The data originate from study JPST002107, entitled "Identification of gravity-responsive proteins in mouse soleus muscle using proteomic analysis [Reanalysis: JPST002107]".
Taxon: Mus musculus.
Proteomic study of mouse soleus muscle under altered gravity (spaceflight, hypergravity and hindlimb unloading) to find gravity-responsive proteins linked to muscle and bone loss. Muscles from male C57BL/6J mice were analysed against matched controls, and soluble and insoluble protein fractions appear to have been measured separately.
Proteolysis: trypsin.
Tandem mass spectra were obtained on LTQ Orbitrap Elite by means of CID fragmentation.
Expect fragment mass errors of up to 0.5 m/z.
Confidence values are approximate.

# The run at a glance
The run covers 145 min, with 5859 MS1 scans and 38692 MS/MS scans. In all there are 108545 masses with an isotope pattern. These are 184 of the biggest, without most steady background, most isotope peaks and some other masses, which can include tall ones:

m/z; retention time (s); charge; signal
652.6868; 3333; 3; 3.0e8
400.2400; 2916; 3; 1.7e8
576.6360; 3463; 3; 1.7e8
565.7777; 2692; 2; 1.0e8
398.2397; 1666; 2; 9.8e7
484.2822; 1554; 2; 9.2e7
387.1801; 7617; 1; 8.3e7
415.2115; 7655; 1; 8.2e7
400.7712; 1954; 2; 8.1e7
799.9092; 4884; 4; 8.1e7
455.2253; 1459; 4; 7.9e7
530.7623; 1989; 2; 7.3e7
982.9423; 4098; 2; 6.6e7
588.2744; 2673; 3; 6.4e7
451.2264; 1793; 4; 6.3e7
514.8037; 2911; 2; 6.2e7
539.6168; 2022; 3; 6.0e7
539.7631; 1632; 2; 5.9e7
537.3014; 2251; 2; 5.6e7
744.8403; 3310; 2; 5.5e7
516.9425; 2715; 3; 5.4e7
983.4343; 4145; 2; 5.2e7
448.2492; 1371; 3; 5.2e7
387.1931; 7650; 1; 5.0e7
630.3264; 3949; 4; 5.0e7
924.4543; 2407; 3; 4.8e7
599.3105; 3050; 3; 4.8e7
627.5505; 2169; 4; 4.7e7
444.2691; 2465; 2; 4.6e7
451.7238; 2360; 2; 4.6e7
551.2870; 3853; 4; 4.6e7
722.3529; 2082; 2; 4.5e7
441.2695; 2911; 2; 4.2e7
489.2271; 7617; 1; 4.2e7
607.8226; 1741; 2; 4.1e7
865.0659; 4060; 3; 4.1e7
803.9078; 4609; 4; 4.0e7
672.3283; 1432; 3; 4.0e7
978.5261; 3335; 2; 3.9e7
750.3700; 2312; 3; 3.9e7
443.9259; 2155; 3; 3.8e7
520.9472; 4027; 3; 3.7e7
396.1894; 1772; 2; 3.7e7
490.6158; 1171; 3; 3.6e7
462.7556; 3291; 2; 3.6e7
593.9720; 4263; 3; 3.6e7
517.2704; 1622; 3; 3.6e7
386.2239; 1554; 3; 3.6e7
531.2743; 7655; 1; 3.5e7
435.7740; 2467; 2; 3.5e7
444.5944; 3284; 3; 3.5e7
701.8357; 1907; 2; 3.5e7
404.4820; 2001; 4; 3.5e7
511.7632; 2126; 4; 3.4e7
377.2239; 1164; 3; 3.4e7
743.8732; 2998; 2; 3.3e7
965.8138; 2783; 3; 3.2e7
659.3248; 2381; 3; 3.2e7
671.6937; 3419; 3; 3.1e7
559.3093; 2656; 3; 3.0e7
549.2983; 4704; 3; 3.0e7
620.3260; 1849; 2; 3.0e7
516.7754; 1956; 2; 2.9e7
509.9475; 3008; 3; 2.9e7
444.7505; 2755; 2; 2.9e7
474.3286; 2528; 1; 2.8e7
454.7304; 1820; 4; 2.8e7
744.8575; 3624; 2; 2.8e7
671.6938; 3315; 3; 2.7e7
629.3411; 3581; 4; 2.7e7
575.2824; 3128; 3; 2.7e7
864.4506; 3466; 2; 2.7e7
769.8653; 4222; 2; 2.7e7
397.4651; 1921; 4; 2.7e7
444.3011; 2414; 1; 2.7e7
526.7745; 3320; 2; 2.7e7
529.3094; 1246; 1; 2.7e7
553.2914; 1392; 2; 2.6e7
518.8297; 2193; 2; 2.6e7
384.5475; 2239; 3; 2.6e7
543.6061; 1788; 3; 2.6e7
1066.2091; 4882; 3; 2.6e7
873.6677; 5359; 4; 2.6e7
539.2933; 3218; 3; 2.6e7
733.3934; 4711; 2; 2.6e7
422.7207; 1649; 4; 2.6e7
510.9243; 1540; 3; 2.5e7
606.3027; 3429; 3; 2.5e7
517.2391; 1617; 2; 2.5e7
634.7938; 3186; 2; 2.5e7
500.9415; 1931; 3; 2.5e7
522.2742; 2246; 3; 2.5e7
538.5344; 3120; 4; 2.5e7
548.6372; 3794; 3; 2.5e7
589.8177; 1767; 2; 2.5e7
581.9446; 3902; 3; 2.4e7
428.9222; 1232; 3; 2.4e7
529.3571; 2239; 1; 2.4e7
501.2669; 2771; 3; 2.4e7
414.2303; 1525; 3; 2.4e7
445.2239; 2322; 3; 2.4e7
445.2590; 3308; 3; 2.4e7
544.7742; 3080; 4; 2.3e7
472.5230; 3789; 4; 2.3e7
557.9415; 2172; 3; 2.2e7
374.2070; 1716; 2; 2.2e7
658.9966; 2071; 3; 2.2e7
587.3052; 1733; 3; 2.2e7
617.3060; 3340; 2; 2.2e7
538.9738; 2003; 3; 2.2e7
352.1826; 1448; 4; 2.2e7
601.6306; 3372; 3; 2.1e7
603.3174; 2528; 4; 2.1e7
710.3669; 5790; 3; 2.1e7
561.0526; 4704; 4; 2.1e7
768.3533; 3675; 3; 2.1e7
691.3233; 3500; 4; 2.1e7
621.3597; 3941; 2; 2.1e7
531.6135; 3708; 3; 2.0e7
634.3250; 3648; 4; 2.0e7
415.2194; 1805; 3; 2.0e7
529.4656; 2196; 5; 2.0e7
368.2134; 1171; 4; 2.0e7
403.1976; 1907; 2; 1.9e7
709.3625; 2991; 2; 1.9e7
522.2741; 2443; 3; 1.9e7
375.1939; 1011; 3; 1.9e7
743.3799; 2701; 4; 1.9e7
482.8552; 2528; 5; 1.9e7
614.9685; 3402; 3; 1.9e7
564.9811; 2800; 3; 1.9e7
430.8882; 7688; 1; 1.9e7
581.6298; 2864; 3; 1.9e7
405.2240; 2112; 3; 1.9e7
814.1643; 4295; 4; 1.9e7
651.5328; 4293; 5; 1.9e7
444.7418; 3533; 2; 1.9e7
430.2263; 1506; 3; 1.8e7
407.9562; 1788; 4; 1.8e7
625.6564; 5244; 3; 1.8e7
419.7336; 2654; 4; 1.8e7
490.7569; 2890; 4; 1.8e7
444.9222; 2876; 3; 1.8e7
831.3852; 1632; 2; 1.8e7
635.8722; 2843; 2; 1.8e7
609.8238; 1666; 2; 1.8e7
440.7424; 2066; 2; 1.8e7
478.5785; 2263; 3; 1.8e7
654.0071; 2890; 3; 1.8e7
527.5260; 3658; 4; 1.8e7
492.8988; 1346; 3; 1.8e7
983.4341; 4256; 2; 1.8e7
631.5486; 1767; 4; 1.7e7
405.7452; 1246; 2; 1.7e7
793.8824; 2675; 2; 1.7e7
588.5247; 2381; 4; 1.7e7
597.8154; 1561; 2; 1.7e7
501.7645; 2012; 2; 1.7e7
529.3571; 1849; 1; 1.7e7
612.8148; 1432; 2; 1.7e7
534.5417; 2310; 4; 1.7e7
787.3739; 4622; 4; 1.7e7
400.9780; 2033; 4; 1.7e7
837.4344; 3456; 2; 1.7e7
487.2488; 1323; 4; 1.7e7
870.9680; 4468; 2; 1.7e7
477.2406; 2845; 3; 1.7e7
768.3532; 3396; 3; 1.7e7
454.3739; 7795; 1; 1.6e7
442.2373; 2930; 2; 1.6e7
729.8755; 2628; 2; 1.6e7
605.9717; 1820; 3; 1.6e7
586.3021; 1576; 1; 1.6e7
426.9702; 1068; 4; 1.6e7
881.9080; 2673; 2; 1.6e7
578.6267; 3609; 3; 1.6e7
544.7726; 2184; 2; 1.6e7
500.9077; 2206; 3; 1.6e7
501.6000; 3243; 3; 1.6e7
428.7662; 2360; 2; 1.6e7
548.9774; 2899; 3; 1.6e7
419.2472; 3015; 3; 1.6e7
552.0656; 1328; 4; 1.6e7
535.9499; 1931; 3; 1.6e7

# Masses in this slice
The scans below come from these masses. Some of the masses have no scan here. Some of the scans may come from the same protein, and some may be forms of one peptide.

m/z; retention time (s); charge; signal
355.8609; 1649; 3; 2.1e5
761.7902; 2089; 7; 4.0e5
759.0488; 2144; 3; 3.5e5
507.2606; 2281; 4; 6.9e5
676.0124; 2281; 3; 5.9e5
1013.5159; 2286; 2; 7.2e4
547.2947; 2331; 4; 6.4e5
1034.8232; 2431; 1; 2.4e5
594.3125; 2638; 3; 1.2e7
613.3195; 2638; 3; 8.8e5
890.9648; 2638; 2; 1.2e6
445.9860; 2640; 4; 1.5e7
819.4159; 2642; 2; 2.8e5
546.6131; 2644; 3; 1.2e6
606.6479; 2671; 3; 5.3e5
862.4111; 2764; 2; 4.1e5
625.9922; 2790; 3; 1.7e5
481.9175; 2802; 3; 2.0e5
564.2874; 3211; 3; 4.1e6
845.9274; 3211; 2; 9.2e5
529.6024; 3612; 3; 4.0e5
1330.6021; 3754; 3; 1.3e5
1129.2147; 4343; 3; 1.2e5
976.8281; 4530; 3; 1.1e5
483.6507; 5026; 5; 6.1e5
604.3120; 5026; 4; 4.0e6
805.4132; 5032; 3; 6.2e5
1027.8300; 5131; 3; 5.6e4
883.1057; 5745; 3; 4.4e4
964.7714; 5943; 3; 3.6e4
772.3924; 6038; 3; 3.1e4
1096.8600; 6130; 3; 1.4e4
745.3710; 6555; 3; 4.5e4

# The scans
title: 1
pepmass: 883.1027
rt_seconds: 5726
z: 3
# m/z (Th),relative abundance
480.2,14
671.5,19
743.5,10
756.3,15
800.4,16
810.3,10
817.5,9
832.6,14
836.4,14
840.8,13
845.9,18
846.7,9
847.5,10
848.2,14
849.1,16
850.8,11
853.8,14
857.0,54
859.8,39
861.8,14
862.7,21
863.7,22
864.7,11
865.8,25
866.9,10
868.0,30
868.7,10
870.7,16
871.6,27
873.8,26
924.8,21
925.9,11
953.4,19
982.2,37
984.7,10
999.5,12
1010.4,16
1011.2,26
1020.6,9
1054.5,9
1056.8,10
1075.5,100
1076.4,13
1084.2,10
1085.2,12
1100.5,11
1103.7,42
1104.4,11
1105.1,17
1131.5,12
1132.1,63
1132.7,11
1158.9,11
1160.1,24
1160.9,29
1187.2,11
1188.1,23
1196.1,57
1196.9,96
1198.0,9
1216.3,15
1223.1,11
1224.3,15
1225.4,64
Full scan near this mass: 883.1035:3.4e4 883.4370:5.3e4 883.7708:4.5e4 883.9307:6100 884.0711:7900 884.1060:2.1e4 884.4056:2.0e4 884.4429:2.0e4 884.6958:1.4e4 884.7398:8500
Assignments:
mz,ion
480.2,y4
756.3,y6
800.4,b6
817.5,y13^2
924.8,y15^2
982.2,y16^2
999.5,y8
1100.5,y9
1131.5,y18^2
1196.1,y19^2
Best hit: (+57.02)-AKELWDTLYQLETDKFEFGEK
Probability: 25%
Not ruled out: AKELWD(+57.02)TLYQLETDKFEFGEK (25%); AK(+57.02)ELWDTLYQLETDKFEFGEK (15%)
Too few site-determining ions to place the modification firmly.
From: Troponin T, fast skeletal muscle (Tnnt3, Q9QZ47), if the peptide is right

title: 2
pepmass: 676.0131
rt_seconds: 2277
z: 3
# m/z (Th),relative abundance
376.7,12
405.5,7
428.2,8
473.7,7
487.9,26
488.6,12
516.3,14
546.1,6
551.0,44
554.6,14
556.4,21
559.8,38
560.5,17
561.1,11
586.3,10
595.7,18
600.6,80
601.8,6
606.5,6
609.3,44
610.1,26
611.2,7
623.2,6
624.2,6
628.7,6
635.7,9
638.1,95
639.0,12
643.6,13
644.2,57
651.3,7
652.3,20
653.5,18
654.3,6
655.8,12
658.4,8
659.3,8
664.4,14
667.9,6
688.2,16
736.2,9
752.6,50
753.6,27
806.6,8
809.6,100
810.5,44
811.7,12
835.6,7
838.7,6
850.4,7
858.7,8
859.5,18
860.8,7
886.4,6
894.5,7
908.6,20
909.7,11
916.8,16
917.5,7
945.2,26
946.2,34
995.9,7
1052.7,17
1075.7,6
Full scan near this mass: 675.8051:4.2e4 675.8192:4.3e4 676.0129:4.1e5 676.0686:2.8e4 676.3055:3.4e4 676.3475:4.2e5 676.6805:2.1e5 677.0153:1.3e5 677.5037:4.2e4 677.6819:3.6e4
Assignments:
mz,ion
405.5,y9^2
428.2,y4
487.9,b10^2
516.3,b11^2
551.0,b12-H2O^2
556.4,y6
559.8,b12^2
600.6,b13-H2O^2
609.3,b13^2
638.1,b14^2
652.3,b6
688.2,y16^2
736.2,b16^2
752.6,y8 or y17^2
809.6,y9
810.5,y9 M+1
886.4,b9-NH3
908.6,y10
909.7,y10 M+1
916.8,y20^2
945.2,y21^2
1052.7,y12
Best hit: HGN(+0.98)RGEPGPAGSVGPVGAVGPR
Probability: 85%
From: Collagen alpha-2(I) chain (Col1a2, Q01149)

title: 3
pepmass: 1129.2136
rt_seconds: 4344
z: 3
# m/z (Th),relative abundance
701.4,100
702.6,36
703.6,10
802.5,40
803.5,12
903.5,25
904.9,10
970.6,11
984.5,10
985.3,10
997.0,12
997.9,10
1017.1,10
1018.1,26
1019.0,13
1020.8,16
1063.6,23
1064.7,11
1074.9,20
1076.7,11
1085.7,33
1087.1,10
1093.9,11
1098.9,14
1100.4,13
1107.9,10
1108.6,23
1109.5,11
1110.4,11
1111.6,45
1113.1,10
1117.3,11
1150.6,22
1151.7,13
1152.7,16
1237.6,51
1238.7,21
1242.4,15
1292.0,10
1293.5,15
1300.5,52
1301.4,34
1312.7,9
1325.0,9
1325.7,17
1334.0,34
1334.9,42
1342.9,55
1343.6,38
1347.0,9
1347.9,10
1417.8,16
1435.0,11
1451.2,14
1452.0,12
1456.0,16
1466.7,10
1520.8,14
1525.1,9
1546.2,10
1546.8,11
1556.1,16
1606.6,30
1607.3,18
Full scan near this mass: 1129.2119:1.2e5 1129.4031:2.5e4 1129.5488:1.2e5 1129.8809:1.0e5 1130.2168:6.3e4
Assignments:
mz,ion
701.4,y6
702.6,y6 M+1
802.5,y7
803.5,y7 M+1
903.5,y8
984.5,y18^2
1018.1,b20^2
1063.6,y9
1064.7,y9 M+1
1074.9,b21^2
1150.6,y10
1151.7,y10 M+1
1152.7,b23-H2O^2
1237.6,y11
1238.7,y11 M+1
1300.5,y24^2
1342.9,b26^2
1417.8,b14
1451.2,y27^2
Best hit: SAVLISSKPGC(+57.02)FVAGADINM(+15.99)LSSC(+57.02)TTPQEATR picked at isotope +1
Probability: 90%
From: Trifunctional enzyme subunit alpha, mitochondrial (Hadha, Q8BMS1)

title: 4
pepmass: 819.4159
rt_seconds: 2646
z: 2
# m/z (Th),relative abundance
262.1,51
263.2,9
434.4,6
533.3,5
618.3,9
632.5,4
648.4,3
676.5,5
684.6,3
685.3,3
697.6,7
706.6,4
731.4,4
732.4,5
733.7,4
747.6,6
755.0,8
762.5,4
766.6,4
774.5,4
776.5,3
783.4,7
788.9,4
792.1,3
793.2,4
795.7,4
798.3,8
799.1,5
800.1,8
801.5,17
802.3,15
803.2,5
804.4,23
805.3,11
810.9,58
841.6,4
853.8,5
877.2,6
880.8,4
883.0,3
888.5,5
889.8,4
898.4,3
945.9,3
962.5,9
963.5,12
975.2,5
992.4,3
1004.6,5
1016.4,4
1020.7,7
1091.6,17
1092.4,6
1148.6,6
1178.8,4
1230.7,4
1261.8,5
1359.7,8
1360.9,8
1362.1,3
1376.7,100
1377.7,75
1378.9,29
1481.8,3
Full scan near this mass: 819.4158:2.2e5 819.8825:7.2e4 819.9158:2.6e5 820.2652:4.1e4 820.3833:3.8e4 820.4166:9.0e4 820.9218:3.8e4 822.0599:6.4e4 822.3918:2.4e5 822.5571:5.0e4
Assignments:
mz,ion
262.1,y2
618.3,y6
648.4,a5
676.5,b5
731.4,y7
762.5,y14^2
801.5,y8-NH3
888.5,y9-NH3
962.5,y10
1020.7,b9
1091.6,y11
1148.6,b11
1230.7,y12-NH3
1261.8,b12
1359.7,b13-NH3
1360.9,b13-NH3 M+1
1376.7,b13
1377.7,b13 M+1
Best hit: NLYREGSSIGAIDSR
Probability: 99%
From: Citrate synthase, mitochondrial (Cs, Q9CZU6)

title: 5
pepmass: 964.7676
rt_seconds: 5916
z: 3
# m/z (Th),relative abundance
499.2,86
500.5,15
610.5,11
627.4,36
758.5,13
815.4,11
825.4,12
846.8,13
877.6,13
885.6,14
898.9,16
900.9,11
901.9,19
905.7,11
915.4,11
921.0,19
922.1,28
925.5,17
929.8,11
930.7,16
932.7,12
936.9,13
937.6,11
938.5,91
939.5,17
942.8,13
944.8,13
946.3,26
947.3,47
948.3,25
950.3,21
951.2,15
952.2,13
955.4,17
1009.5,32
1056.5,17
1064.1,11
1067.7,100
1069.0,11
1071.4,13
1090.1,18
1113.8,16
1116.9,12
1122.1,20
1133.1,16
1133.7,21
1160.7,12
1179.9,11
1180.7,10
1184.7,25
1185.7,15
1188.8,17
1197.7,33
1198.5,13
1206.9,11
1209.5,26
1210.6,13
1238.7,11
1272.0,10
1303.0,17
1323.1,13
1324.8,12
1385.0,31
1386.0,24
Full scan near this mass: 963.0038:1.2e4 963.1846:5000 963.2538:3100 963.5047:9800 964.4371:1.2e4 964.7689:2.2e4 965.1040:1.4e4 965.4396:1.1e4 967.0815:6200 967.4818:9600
Assignments:
mz,ion
499.2,y5
627.4,y6 or b8
758.5,y7
885.6,b10
905.7,y8
947.3,y18^2
1067.7,b22^2
1069.0,y20^2
1071.4,b12
1133.7,y21^2 or b23^2
1184.7,b13
1185.7,b13 M+1
1197.7,b24^2
1303.0,b26^2
Best hit: AGGAESGPEEDALSLGAEAC(+57.02)N(+0.98)FMQPLGGR
Probability: 75%
Not ruled out: AGGAESGPEEDALSLGAEAC(+57.02)NFMQPLGGR picked at isotope +1 (10%)
A deamidated peptide is hard to tell from a heavier isotope of the unmodified one.
From: Synaptopodin 2-like protein (Synpo2l, Q8BWB1)

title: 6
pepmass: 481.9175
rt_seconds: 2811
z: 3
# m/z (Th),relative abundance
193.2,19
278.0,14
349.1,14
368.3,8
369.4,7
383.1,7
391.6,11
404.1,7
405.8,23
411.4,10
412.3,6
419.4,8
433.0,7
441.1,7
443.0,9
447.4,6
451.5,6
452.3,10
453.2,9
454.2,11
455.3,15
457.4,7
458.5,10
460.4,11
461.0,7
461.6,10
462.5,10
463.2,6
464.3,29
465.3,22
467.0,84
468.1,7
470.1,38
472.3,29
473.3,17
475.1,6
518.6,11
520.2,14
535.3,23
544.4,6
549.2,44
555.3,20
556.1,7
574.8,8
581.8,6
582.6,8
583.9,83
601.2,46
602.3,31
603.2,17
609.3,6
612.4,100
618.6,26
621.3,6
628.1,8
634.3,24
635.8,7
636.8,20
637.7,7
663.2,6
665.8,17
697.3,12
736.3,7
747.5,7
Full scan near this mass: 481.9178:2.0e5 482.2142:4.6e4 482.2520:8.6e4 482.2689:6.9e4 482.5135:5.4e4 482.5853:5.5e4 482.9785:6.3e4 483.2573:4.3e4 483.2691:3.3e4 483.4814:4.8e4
Assignments: none
Best hit: no peptide assigned

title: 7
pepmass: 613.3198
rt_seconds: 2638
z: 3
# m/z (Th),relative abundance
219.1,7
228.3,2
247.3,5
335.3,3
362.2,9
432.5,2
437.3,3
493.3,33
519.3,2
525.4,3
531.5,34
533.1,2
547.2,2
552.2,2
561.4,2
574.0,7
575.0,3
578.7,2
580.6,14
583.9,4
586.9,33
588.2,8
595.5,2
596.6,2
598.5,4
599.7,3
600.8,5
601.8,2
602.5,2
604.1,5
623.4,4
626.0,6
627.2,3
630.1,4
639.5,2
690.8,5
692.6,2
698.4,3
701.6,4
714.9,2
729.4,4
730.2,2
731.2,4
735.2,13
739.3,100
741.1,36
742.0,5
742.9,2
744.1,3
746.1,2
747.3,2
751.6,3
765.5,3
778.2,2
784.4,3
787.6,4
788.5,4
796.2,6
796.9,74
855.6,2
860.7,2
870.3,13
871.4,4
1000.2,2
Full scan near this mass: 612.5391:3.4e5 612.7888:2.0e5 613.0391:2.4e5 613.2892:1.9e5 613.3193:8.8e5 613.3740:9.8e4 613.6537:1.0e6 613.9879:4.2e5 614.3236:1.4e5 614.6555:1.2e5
Assignments:
mz,ion
247.3,b2
362.2,b3
437.3,y3
493.3,y13^3
531.5,y14^3
580.6,y15^3
588.2,b5
623.4,y5
626.0,y11^2
739.3,y13^2
751.6,y6
796.9,y14^2
870.3,y15^2
Best hit: VFDPEGK(+57.02)GSLKADYVR
Probability: 45%
Not ruled out: VFDPEGKGSLK(+57.02)ADYVR (20%)
Too few site-determining ions to place the modification firmly.
From: Myosin regulatory light chain 2, ventricular/cardiac muscle isoform (Myl2, P51667), if the peptide is right

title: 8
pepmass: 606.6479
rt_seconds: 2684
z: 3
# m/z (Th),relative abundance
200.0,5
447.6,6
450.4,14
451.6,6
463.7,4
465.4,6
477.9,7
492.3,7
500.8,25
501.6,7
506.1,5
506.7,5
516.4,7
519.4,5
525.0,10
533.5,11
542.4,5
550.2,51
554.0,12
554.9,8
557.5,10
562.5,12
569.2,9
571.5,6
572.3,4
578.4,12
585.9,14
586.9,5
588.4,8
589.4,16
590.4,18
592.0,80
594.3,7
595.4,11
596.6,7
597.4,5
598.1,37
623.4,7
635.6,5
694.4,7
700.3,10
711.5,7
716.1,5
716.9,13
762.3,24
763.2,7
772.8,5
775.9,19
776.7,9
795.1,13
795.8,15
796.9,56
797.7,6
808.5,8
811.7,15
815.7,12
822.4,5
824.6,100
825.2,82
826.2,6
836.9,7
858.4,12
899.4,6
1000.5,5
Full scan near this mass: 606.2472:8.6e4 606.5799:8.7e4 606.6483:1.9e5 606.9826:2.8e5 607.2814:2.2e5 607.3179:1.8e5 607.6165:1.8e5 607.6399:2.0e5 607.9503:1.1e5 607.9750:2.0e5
Assignments:
mz,ion
516.4,y4
550.2,y14^3
594.3,b10^2
694.4,b6-NH3
775.9,y13^2
824.6,y14^2
Best hit: (+57.02)-IPEGEKVDFDDIQKK
Probability: 85%
From: Troponin T, fast skeletal muscle (Tnnt3, Q9QZ47)

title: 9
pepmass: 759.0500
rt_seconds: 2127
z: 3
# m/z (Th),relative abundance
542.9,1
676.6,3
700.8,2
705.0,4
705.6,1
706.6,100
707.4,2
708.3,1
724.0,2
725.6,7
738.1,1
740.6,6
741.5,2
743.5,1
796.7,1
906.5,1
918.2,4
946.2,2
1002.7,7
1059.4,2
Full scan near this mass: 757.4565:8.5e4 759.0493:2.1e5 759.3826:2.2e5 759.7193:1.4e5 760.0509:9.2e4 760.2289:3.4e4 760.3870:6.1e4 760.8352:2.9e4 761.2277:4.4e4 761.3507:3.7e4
Assignments:
mz,ion
676.6,y14^2
705.0,y15^2
706.6,y23^3
725.6,y24^3
740.6,y16^2
1002.7,y22^2
1059.4,y23^2
Best hit: TGP(+15.99)P(+15.99)GPSGIAGPP(+15.99)GP(+15.99)P(+15.99)GAAGKEGIR
Probability: 25%
Not ruled out: TGP(+15.99)P(+15.99)GPSGIAGP(+15.99)P(+15.99)GPP(+15.99)GAAGKEGIR (5%)
Too few site-determining ions to place the modification firmly.
From: Collagen alpha-2(I) chain (Col1a2, Q01149), if the peptide is right

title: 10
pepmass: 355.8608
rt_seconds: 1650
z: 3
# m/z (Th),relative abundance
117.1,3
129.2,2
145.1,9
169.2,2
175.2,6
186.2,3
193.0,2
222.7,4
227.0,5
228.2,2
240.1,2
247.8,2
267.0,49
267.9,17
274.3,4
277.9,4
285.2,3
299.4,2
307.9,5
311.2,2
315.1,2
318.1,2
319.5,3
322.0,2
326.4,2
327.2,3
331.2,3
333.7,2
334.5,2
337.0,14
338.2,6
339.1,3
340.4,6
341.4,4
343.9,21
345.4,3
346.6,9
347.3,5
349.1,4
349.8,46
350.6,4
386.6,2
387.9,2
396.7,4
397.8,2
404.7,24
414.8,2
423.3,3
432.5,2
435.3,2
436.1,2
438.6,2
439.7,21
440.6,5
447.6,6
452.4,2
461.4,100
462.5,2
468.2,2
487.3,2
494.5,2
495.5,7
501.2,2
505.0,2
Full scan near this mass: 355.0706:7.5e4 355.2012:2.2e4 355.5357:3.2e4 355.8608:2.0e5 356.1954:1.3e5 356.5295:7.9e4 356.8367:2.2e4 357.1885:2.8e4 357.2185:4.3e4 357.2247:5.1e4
Assignments:
mz,ion
145.1,b2
175.2,y1
274.3,y2
337.0,y8^3
349.8,parent-H2O^3
404.7,y6^2
461.4,y7^2
Best hit: GSLK(+57.02)ADYVR
Probability: 40%
Not ruled out: GSLKAD(+57.02)YVR (30%)
Too few site-determining ions to place the modification firmly.
From: Myosin regulatory light chain 2, ventricular/cardiac muscle isoform (Myl2, P51667), if the peptide is right

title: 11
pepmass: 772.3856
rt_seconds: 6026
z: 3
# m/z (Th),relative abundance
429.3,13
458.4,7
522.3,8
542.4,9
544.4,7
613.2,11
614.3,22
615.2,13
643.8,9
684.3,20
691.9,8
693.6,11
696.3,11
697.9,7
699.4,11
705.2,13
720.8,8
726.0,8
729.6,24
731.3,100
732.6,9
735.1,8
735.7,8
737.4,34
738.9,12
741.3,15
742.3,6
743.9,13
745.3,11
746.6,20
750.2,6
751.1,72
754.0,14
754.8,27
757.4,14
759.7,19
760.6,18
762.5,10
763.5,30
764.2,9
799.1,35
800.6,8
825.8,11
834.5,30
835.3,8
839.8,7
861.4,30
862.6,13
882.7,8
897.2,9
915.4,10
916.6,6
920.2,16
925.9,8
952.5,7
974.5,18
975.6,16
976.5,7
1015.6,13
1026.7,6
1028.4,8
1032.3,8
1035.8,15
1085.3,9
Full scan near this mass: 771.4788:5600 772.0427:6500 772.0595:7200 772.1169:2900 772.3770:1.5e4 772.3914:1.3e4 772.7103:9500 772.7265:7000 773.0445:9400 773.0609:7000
Assignments:
mz,ion
522.3,y4
544.4,y9^2
746.6,y6
861.4,y7
862.6,y7 M+1
915.4,y15^2
974.5,y8
1026.7,b17-H2O^2
1035.8,b17^2
Best hit: QNKDLM(+57.02)ELQALIDSHFEAR
Probability: 30%
Not ruled out: (+57.02)-QNKDLMELQALIDSHFEAR (20%); QNKDLME(+57.02)LQALIDSHFEAR (15%); QNK(+57.02)DLMELQALIDSHFEAR (5%)
Too few site-determining ions to place the modification firmly.
From: Troponin T, fast skeletal muscle (Tnnt3, Q9QZ47), if the peptide is right

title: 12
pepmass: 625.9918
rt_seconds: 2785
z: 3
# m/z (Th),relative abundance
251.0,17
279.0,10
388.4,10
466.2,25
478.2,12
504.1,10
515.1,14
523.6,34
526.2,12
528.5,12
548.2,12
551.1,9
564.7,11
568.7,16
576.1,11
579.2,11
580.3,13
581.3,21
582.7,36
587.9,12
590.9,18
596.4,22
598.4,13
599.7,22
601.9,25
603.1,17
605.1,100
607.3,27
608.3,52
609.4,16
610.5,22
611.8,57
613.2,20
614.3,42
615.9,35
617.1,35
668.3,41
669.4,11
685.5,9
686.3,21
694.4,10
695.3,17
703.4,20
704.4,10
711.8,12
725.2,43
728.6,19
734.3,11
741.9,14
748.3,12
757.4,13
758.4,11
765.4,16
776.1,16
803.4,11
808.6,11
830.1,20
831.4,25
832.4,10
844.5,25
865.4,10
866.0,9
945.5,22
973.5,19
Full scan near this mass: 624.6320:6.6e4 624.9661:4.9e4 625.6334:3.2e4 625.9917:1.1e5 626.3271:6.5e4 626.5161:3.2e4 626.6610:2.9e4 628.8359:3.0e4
Assignments:
mz,ion
466.2,b9^2
523.6,b10^2
581.3,y5
605.1,b11^2
668.3,y6
669.4,y6 M+1
803.4,b7
830.1,b15^2
831.4,y7
832.4,y7 M+1
865.4,b16^2 or y16-H2O^2
945.5,y8
Best hit: KK(+57.02)ALSSMGANYSSYLAK
Probability: 25%
Not ruled out: K(+57.02)KALSSMGANYSSYLAK (20%); (+57.02)-KKALSSMGANYSSYLAK (10%); KKALSSM(+57.02)GANYSSYLAK (10%)
Too few site-determining ions to place the modification firmly.
From: Troponin T, fast skeletal muscle (Tnnt3, Q9QZ47), if the peptide is right

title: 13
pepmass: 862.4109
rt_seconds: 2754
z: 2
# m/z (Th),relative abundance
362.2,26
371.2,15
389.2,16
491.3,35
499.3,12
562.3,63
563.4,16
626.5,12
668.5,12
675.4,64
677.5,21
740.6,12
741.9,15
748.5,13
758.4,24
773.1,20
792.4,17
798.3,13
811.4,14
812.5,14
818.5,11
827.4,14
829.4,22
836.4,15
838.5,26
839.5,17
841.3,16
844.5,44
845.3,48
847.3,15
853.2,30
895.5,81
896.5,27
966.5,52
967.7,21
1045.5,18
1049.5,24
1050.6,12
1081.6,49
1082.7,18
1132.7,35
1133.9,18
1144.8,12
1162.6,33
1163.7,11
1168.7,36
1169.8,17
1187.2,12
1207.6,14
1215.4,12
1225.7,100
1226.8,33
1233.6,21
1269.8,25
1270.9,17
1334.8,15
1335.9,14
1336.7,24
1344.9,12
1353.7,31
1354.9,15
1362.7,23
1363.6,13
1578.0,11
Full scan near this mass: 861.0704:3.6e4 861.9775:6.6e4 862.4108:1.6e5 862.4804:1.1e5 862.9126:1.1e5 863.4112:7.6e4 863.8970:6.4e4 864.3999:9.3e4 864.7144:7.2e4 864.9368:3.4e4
Assignments:
mz,ion
362.2,y3
371.2,b4
491.3,y4
499.3,b5
562.3,y5
563.4,y5 M+1
675.4,y6
677.5,y13^2
741.9,y14^2
758.4,b8
811.4,b9-H2O
812.5,b9-NH3
829.4,b9
838.5,y7
839.5,y7 M+1
853.2,parent-H2O^2
895.5,y8
896.5,y8 M+1
966.5,y9
967.7,y9 M+1
1049.5,b11
1050.6,b11 M+1
1081.6,y10
1082.7,y10 M+1
1162.6,b12
1163.7,b12 M+1
1168.7,y11
1169.8,y11 M+1
1225.7,y12
1226.8,y12 M+1
1233.6,b13
1353.7,y13
1354.9,y13 M+1
1362.7,b14
1363.6,b14 M+1
Best hit: AGLEQGSDAGYLAESQK
Probability: 99%
From: Trifunctional enzyme subunit alpha, mitochondrial (Hadha, Q8BMS1)

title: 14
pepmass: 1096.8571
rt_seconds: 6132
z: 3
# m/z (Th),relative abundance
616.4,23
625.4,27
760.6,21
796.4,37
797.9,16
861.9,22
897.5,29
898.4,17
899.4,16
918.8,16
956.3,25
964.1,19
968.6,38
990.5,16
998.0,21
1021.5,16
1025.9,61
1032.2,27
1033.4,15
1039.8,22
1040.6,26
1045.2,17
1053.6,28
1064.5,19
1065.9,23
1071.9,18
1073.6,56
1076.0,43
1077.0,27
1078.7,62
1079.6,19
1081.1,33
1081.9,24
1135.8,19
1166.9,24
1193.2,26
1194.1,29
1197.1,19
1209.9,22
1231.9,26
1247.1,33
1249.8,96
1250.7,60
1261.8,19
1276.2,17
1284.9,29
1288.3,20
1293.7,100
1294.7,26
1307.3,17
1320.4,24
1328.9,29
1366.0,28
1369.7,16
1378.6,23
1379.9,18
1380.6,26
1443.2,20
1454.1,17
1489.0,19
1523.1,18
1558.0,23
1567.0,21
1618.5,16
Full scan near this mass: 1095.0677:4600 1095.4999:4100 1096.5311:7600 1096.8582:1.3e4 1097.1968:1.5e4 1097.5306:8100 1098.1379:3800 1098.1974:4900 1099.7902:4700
Assignments:
mz,ion
796.4,y7
797.9,y15^2
861.9,y16^2
897.5,y8
898.4,y8 M+1
918.8,y17^2
956.3,b17^2
968.6,y9
1021.5,y10-H2O
1247.1,b23^2
1249.8,y12
1250.7,y12 M+1
1293.7,y23^2
1369.7,b26^2 or y25-H2O^2
1378.6,y13 or y25^2
1558.0,b29^2
1567.0,b14
Best hit: GSLFQVASLQDC(+57.02)FLQQ(+0.98)SEPLAATSTGDFNR
Probability: 60%
Not ruled out: GSLFQVASLQDC(+57.02)FLQ(+0.98)QSEPLAATSTGDFNR (25%)
Too few site-determining ions to place the modification firmly.
From: Thrombospondin-4 (Thbs4, Q9Z1T2)

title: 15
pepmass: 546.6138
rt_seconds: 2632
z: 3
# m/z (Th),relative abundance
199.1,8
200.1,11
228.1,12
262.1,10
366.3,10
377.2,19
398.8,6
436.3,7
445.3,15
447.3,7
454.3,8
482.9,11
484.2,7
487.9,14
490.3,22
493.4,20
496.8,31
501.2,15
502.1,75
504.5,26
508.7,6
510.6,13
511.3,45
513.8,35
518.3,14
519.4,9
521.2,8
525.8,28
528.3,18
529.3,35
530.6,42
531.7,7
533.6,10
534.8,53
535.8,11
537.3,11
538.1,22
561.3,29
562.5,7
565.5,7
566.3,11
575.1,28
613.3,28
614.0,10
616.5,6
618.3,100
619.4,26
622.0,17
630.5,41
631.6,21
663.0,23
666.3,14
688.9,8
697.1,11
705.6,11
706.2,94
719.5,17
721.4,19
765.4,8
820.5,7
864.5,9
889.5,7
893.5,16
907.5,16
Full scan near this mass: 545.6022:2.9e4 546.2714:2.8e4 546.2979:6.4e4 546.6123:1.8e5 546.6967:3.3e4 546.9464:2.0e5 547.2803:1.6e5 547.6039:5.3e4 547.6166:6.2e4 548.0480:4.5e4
Assignments:
mz,ion
200.1,a2
228.1,b2
262.1,y2
366.3,y7^2
377.2,y3
454.3,b8^2
490.3,y4
508.7,y14^3
510.6,b9^2
529.3,b4-H2O
561.3,y5
575.1,b11^2
618.3,y6
619.4,y6 M+1
688.9,b13^2
706.2,y13^2
820.5,b7
889.5,b8-H2O
907.5,b8
Best hit: NLYREGSSIGAIDSR
Probability: 99%
From: Citrate synthase, mitochondrial (Cs, Q9CZU6)

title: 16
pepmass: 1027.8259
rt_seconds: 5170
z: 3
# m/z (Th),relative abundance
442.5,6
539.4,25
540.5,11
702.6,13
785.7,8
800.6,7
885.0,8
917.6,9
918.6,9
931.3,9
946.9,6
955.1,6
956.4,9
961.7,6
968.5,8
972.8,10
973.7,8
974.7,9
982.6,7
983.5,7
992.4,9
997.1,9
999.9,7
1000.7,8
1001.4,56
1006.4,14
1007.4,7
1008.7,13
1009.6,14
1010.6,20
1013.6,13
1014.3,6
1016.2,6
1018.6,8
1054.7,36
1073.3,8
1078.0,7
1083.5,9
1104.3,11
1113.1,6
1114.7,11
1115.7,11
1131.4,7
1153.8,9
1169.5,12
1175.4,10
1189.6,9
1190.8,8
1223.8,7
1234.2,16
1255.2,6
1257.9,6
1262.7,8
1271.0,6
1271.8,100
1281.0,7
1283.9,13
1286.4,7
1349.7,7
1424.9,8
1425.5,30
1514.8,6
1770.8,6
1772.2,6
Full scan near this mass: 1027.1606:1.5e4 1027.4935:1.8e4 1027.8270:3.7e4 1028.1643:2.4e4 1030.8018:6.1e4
Assignments:
mz,ion
442.5,y4
539.4,y5
540.5,y5 M+1
702.6,y6
917.6,y8
1000.7,b19-H2O^2
1006.4,y17^2
1009.6,b19^2
1054.7,y18^2
1083.5,b20^2
1262.7,y11-H2O
1271.8,b23^2
1425.5,b26^2
Best hit: SGDAAIVEMVPGK(+43.01)PM(+15.99)C(+57.02)VESFSQYPPLGR
Probability: 15%
Not ruled out: SGDAAIVEMVP(+15.99)GK(+43.01)PMC(+57.02)VESFSQYPPLGR (10%)
Too few site-determining ions to place the modification firmly.
From: Elongation factor 1-alpha 2 (Eef1a2, P62631), if the peptide is right

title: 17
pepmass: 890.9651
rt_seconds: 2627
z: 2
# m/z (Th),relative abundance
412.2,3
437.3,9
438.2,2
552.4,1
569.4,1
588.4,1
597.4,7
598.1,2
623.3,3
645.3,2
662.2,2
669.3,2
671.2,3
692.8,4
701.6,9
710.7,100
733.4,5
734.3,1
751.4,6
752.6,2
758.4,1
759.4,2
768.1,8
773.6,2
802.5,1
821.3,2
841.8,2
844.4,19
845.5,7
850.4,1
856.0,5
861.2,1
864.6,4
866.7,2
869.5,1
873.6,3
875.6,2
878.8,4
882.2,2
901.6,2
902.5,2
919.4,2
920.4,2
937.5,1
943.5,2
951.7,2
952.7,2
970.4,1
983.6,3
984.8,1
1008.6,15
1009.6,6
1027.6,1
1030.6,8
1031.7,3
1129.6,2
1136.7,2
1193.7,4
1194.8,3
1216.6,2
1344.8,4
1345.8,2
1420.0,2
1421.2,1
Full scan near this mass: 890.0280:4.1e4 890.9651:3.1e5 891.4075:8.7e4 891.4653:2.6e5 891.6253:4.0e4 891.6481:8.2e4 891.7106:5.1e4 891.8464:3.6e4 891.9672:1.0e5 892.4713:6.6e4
Assignments:
mz,ion
437.3,y3
438.2,y3 M+1
552.4,y4
597.4,y11^2
623.3,y5
701.6,y13-H2O^2
710.7,y13^2
733.4,y6-H2O
751.4,y6
768.1,y14^2
864.6,y7
882.2,parent-H2O^2
951.7,y8
952.7,y8 M+1
1008.6,y9
1009.6,y9 M+1
1030.6,b10
1031.7,b10 M+1
1136.7,y10
1193.7,y11
1194.8,y11 M+1
1344.8,b13
1345.8,b13 M+1
Best hit: VFDPEGKGSLKADYVR
Probability: 99%
From: Myosin regulatory light chain 2, ventricular/cardiac muscle isoform (Myl2, P51667)

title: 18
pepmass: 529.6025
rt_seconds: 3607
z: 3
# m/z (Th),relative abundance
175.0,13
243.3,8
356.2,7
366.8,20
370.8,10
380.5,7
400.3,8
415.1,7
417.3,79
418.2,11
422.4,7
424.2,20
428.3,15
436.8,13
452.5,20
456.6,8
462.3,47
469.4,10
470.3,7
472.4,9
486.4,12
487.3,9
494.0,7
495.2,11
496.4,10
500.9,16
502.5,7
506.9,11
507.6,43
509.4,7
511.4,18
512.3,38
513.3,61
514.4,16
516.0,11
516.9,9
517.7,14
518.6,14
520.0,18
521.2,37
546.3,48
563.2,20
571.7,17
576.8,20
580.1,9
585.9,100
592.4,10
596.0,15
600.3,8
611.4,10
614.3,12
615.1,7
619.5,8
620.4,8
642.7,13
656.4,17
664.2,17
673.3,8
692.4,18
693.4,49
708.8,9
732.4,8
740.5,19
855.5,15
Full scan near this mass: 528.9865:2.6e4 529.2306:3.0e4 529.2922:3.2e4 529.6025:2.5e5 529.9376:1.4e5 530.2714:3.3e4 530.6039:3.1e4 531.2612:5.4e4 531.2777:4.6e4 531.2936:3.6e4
Assignments:
mz,ion
175.0,y1
366.8,y6^2
370.8,b6^2
415.1,y7-H2O^2
417.3,y4
418.2,y4 M+1
424.2,y7^2
428.3,b7^2
512.3,b8-H2O^2
521.2,b8^2
546.3,y5
585.9,b9^2
611.4,b5
614.3,b10^2
732.4,y6
740.5,b6
855.5,b7
Best hit: LRVELEDWEGNAR
Probability: 99%
From: Angiopoietin-related protein 7 (Angptl7, Q8R1Q3)

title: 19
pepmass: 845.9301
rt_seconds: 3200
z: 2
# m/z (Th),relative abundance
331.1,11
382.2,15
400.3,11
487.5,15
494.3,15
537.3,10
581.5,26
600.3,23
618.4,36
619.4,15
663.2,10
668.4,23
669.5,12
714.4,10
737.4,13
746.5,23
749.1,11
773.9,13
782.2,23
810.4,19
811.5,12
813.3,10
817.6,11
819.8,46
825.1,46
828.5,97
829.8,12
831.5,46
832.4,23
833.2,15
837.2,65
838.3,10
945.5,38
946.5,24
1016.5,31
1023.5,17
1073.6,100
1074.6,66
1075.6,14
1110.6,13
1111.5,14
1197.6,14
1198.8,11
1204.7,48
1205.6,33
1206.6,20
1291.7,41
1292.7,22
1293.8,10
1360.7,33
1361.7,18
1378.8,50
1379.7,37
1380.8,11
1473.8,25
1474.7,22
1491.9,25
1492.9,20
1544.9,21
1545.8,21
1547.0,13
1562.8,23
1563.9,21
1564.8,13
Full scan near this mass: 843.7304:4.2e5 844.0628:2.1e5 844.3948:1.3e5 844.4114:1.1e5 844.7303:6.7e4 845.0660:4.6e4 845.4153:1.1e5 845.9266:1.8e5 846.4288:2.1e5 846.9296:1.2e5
Assignments:
mz,ion
331.1,y3
382.2,b4-H2O
400.3,b4
487.5,b5
494.3,y4
537.3,y10^2
581.5,y5
600.3,b6-H2O
618.4,b6
619.4,b6 M+1
668.4,y6
669.5,y6 M+1
746.5,b8
782.2,y15^2
831.5,y7
832.4,y7 M+1
837.2,parent-H2O^2
945.5,y8
946.5,y8 M+1
1016.5,y9
1023.5,b10
1073.6,y10
1074.6,y10 M+1
1110.6,b11
1197.6,b12
1198.8,b12 M+1
1204.7,y11
1205.6,y11 M+1
1291.7,y12
1292.7,y12 M+1
1360.7,b13
1361.7,b13 M+1
1378.8,y13
1379.7,y13 M+1
1473.8,b14
1474.7,b14 M+1
1491.9,y14
1492.9,y14 M+1
1544.9,b15
1545.8,b15 M+1
1562.8,y15
1563.9,y15 M+1
Best hit: KALSSMGANYSSYLAK
Probability: 99%
From: Troponin T, fast skeletal muscle (Tnnt3, Q9QZ47)

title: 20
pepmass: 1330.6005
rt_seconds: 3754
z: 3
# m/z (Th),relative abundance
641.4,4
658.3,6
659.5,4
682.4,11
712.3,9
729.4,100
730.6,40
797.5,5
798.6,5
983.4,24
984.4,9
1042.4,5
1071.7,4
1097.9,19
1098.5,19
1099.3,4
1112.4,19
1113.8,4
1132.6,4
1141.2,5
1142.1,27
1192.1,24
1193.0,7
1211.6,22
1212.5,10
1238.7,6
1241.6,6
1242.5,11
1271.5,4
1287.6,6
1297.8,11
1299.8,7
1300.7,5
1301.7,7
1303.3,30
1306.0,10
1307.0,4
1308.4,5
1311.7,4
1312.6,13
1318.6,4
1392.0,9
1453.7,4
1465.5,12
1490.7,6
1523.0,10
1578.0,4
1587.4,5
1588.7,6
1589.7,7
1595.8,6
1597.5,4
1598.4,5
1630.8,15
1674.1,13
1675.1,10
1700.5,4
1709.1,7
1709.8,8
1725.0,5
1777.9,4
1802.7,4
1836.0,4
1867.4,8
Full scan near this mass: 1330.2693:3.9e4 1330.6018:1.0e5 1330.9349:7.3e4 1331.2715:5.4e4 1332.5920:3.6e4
Assignments:
mz,ion
682.4,y6
712.3,b7-H2O
797.5,y7
983.4,y9
984.4,y9 M+1
1042.4,b10-H2O
1097.9,y21^2
1112.4,y10
1192.1,y23^2
1211.6,y11
1212.5,y11 M+1
1241.6,y24^2
1306.0,y25^2
1308.4,b12
1392.0,y27^2
1453.7,y13
1465.5,y28^2
1490.7,b14-H2O
1523.0,y29^2
1587.4,y30^2
1589.7,b15-H2O
1595.8,y15
1597.5,b31^2
1630.8,y31^2
1674.1,y32^2
1709.8,y33^2
1867.4,y36^2
Best hit: QQEGEASSQDM(+15.99)TAQ(+0.98)VTSPSGKTEAAEIVEGEDSAYSVR
Probability: 50%
Not ruled out: QQEGEASSQDM(+15.99)TAQVTSPSGKTEAAEIVEGEDSAYSVR picked at isotope +1 (35%); QQEGEASSQ(+0.98)DM(+15.99)TAQVTSPSGKTEAAEIVEGEDSAYSVR (5%)
From: Filamin-C (Flnc, Q8VHX6)

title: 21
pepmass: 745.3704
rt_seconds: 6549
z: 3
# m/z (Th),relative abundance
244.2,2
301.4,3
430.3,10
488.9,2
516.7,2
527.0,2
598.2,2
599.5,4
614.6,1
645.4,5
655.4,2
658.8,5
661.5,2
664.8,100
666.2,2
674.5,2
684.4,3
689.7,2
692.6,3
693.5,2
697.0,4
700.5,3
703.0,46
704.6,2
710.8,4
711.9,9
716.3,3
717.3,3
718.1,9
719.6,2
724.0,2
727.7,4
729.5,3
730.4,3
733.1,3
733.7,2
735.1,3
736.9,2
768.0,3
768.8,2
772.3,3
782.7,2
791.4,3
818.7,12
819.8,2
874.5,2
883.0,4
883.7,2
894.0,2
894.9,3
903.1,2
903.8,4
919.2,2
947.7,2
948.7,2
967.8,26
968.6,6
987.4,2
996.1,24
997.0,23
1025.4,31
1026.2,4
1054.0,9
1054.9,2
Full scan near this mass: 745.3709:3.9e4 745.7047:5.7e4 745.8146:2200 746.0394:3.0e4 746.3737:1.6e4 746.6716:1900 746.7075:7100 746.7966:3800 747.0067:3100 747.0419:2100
Assignments:
mz,ion
430.3,y4
599.5,b6
664.8,y17^3
674.5,y6-H2O
692.6,y6
693.5,y6 M+1
700.5,b7
703.0,y18^3
711.9,y12^2
768.0,y13^2
772.3,b14^2
791.4,y7
818.7,y14^2
947.7,y16^2
996.1,y17^2
1054.0,y18^2
Best hit: GADPEETILNAFK(+57.02)VFDPEGK
Probability: 70%
From: Myosin regulatory light chain 2, ventricular/cardiac muscle isoform (Myl2, P51667), if the peptide is right

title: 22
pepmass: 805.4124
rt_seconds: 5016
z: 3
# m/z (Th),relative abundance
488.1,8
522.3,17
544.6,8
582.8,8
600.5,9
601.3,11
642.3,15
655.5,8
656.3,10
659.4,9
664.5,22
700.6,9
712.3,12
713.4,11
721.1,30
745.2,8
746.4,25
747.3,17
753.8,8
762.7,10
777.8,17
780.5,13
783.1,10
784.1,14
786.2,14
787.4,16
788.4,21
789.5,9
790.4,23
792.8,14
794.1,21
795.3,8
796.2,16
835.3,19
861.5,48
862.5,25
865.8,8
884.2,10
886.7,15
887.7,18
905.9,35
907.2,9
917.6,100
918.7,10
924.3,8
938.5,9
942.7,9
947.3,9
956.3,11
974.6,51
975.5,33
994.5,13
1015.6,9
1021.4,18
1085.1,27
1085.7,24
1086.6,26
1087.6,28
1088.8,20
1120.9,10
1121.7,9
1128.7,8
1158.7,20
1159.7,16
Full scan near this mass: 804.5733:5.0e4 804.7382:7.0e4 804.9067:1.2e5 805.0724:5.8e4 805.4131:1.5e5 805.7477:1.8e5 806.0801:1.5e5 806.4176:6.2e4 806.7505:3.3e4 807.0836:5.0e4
Assignments:
mz,ion
488.1,y8^2
522.3,y4
642.3,b5 or y5-NH3
655.5,b11-H2O^2
659.4,y5
664.5,b11^2
700.6,y12^2
721.1,b12^2
746.4,y6
753.8,y19^3
777.8,b13^2
861.5,y7
862.5,y7 M+1
947.3,b16^2
974.6,y8
975.5,y8 M+1
1015.6,b8
1085.1,b18^2
1087.6,y9
1088.8,y9 M+1
1120.9,b19^2 or y19-H2O^2
1128.7,b9
1158.7,y10
1159.7,y10 M+1
Best hit: RQNKDLMELQALIDSHFEAR
Probability: 99%
From: Troponin T, fast skeletal muscle (Tnnt3, Q9QZ47)

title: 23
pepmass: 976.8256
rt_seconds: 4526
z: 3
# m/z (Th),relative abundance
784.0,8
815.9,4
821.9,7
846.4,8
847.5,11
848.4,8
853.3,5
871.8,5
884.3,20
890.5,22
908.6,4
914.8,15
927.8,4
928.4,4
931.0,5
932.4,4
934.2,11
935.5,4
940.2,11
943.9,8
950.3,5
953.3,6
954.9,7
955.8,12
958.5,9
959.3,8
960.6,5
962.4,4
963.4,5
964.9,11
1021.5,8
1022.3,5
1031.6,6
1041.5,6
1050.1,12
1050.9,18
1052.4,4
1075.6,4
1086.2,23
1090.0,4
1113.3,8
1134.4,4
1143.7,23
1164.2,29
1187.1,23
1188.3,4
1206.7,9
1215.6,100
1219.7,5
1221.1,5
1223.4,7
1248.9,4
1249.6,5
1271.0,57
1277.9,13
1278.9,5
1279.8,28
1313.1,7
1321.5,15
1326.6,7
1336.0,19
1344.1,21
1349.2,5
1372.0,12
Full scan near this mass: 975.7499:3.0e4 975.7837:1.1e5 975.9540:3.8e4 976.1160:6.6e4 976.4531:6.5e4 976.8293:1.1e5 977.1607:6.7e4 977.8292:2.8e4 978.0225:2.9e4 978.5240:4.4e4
Assignments:
mz,ion
784.0,y14^2
884.3,y16^2
955.8,b19^2
1050.9,y19^2
1075.6,y10
1086.2,y20^2
1143.7,y21^2
1187.1,y22^2
1206.7,y23-H2O^2
1215.6,y23^2
1219.7,b24^2
1271.0,y24-H2O^2 or y24-NH3^2
1279.8,y24^2
1344.1,y25^2
Best hit: AGLEQGSDAGYLAESQ(+0.98)KFGELALTKESK
Probability: 35%
From: Trifunctional enzyme subunit alpha, mitochondrial (Hadha, Q8BMS1), if the peptide is right

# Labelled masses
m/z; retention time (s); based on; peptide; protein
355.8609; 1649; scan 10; GSLK(+57.02)ADYVR (only a guess); Myl2, if the peptide is right
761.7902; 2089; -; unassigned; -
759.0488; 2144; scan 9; TGP(+15.99)P(+15.99)GPSGIAGPP(+15.99)GP(+15.99)P(+15.99)GAAGKEGIR (only a guess); Col1a2, if the peptide is right
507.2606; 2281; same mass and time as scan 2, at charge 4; HGN(+0.98)RGEPGPAGSVGPVGAVGPR; Col1a2
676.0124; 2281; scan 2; HGN(+0.98)RGEPGPAGSVGPVGAVGPR; Col1a2
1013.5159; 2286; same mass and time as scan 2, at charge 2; HGN(+0.98)RGEPGPAGSVGPVGAVGPR; Col1a2
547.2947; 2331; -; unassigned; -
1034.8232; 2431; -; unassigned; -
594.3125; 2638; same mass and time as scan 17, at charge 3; VFDPEGKGSLKADYVR; Myl2
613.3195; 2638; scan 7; VFDPEGK(+57.02)GSLKADYVR (only a guess); Myl2, if the peptide is right
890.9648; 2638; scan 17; VFDPEGKGSLKADYVR; Myl2
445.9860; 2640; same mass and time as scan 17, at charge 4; VFDPEGKGSLKADYVR; Myl2
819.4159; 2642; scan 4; NLYREGSSIGAIDSR; Cs
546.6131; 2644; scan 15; NLYREGSSIGAIDSR; Cs
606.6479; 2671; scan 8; (+57.02)-IPEGEKVDFDDIQKK; Tnnt3
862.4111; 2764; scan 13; AGLEQGSDAGYLAESQK; Hadha
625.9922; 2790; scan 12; KK(+57.02)ALSSMGANYSSYLAK (only a guess); Tnnt3, if the peptide is right
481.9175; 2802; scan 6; unassigned; -
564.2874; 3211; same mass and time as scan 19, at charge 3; KALSSMGANYSSYLAK; Tnnt3
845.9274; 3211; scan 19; KALSSMGANYSSYLAK; Tnnt3
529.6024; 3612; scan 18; LRVELEDWEGNAR; Angptl7
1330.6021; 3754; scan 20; QQEGEASSQDM(+15.99)TAQ(+0.98)VTSPSGKTEAAEIVEGEDSAYSVR (modification uncertain); Flnc
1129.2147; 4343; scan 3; SAVLISSKPGC(+57.02)FVAGADINM(+15.99)LSSC(+57.02)TTPQEATR picked at isotope +1; Hadha
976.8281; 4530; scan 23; AGLEQGSDAGYLAESQ(+0.98)KFGELALTKESK (only a guess); Hadha, if the peptide is right
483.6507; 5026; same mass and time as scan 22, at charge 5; RQNKDLMELQALIDSHFEAR; Tnnt3
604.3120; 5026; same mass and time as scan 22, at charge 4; RQNKDLMELQALIDSHFEAR; Tnnt3
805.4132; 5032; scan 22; RQNKDLMELQALIDSHFEAR; Tnnt3
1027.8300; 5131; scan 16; SGDAAIVEMVPGK(+43.01)PM(+15.99)C(+57.02)VESFSQYPPLGR (only a guess); Eef1a2, if the peptide is right
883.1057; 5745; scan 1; (+57.02)-AKELWDTLYQLETDKFEFGEK (only a guess); Tnnt3, if the peptide is right
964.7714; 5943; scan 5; AGGAESGPEEDALSLGAEAC(+57.02)N(+0.98)FMQPLGGR (uncertain); Synpo2l
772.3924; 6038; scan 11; QNKDLM(+57.02)ELQALIDSHFEAR (only a guess); Tnnt3, if the peptide is right
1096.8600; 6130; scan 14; GSLFQVASLQDC(+57.02)FLQQ(+0.98)SEPLAATSTGDFNR (site uncertain); Thbs4
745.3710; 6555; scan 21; GADPEETILNAFK(+57.02)VFDPEGK (uncertain); Myl2, if the peptide is right

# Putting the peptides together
- Scans 3 and 13: 2 peptides of Trifunctional enzyme subunit alpha, mitochondrial (Hadha, Q8BMS1). These scans cover residues 87-118 and 310-326 of its 763 residues. Scan 23 may belong here too.
- Scans 8, 19 and 22: 3 peptides of Troponin T, fast skeletal muscle (Tnnt3, Q9QZ47). These scans cover residues 62-96 and 159-174 of its 272 residues. Scans 1, 11 and 12 may belong here too.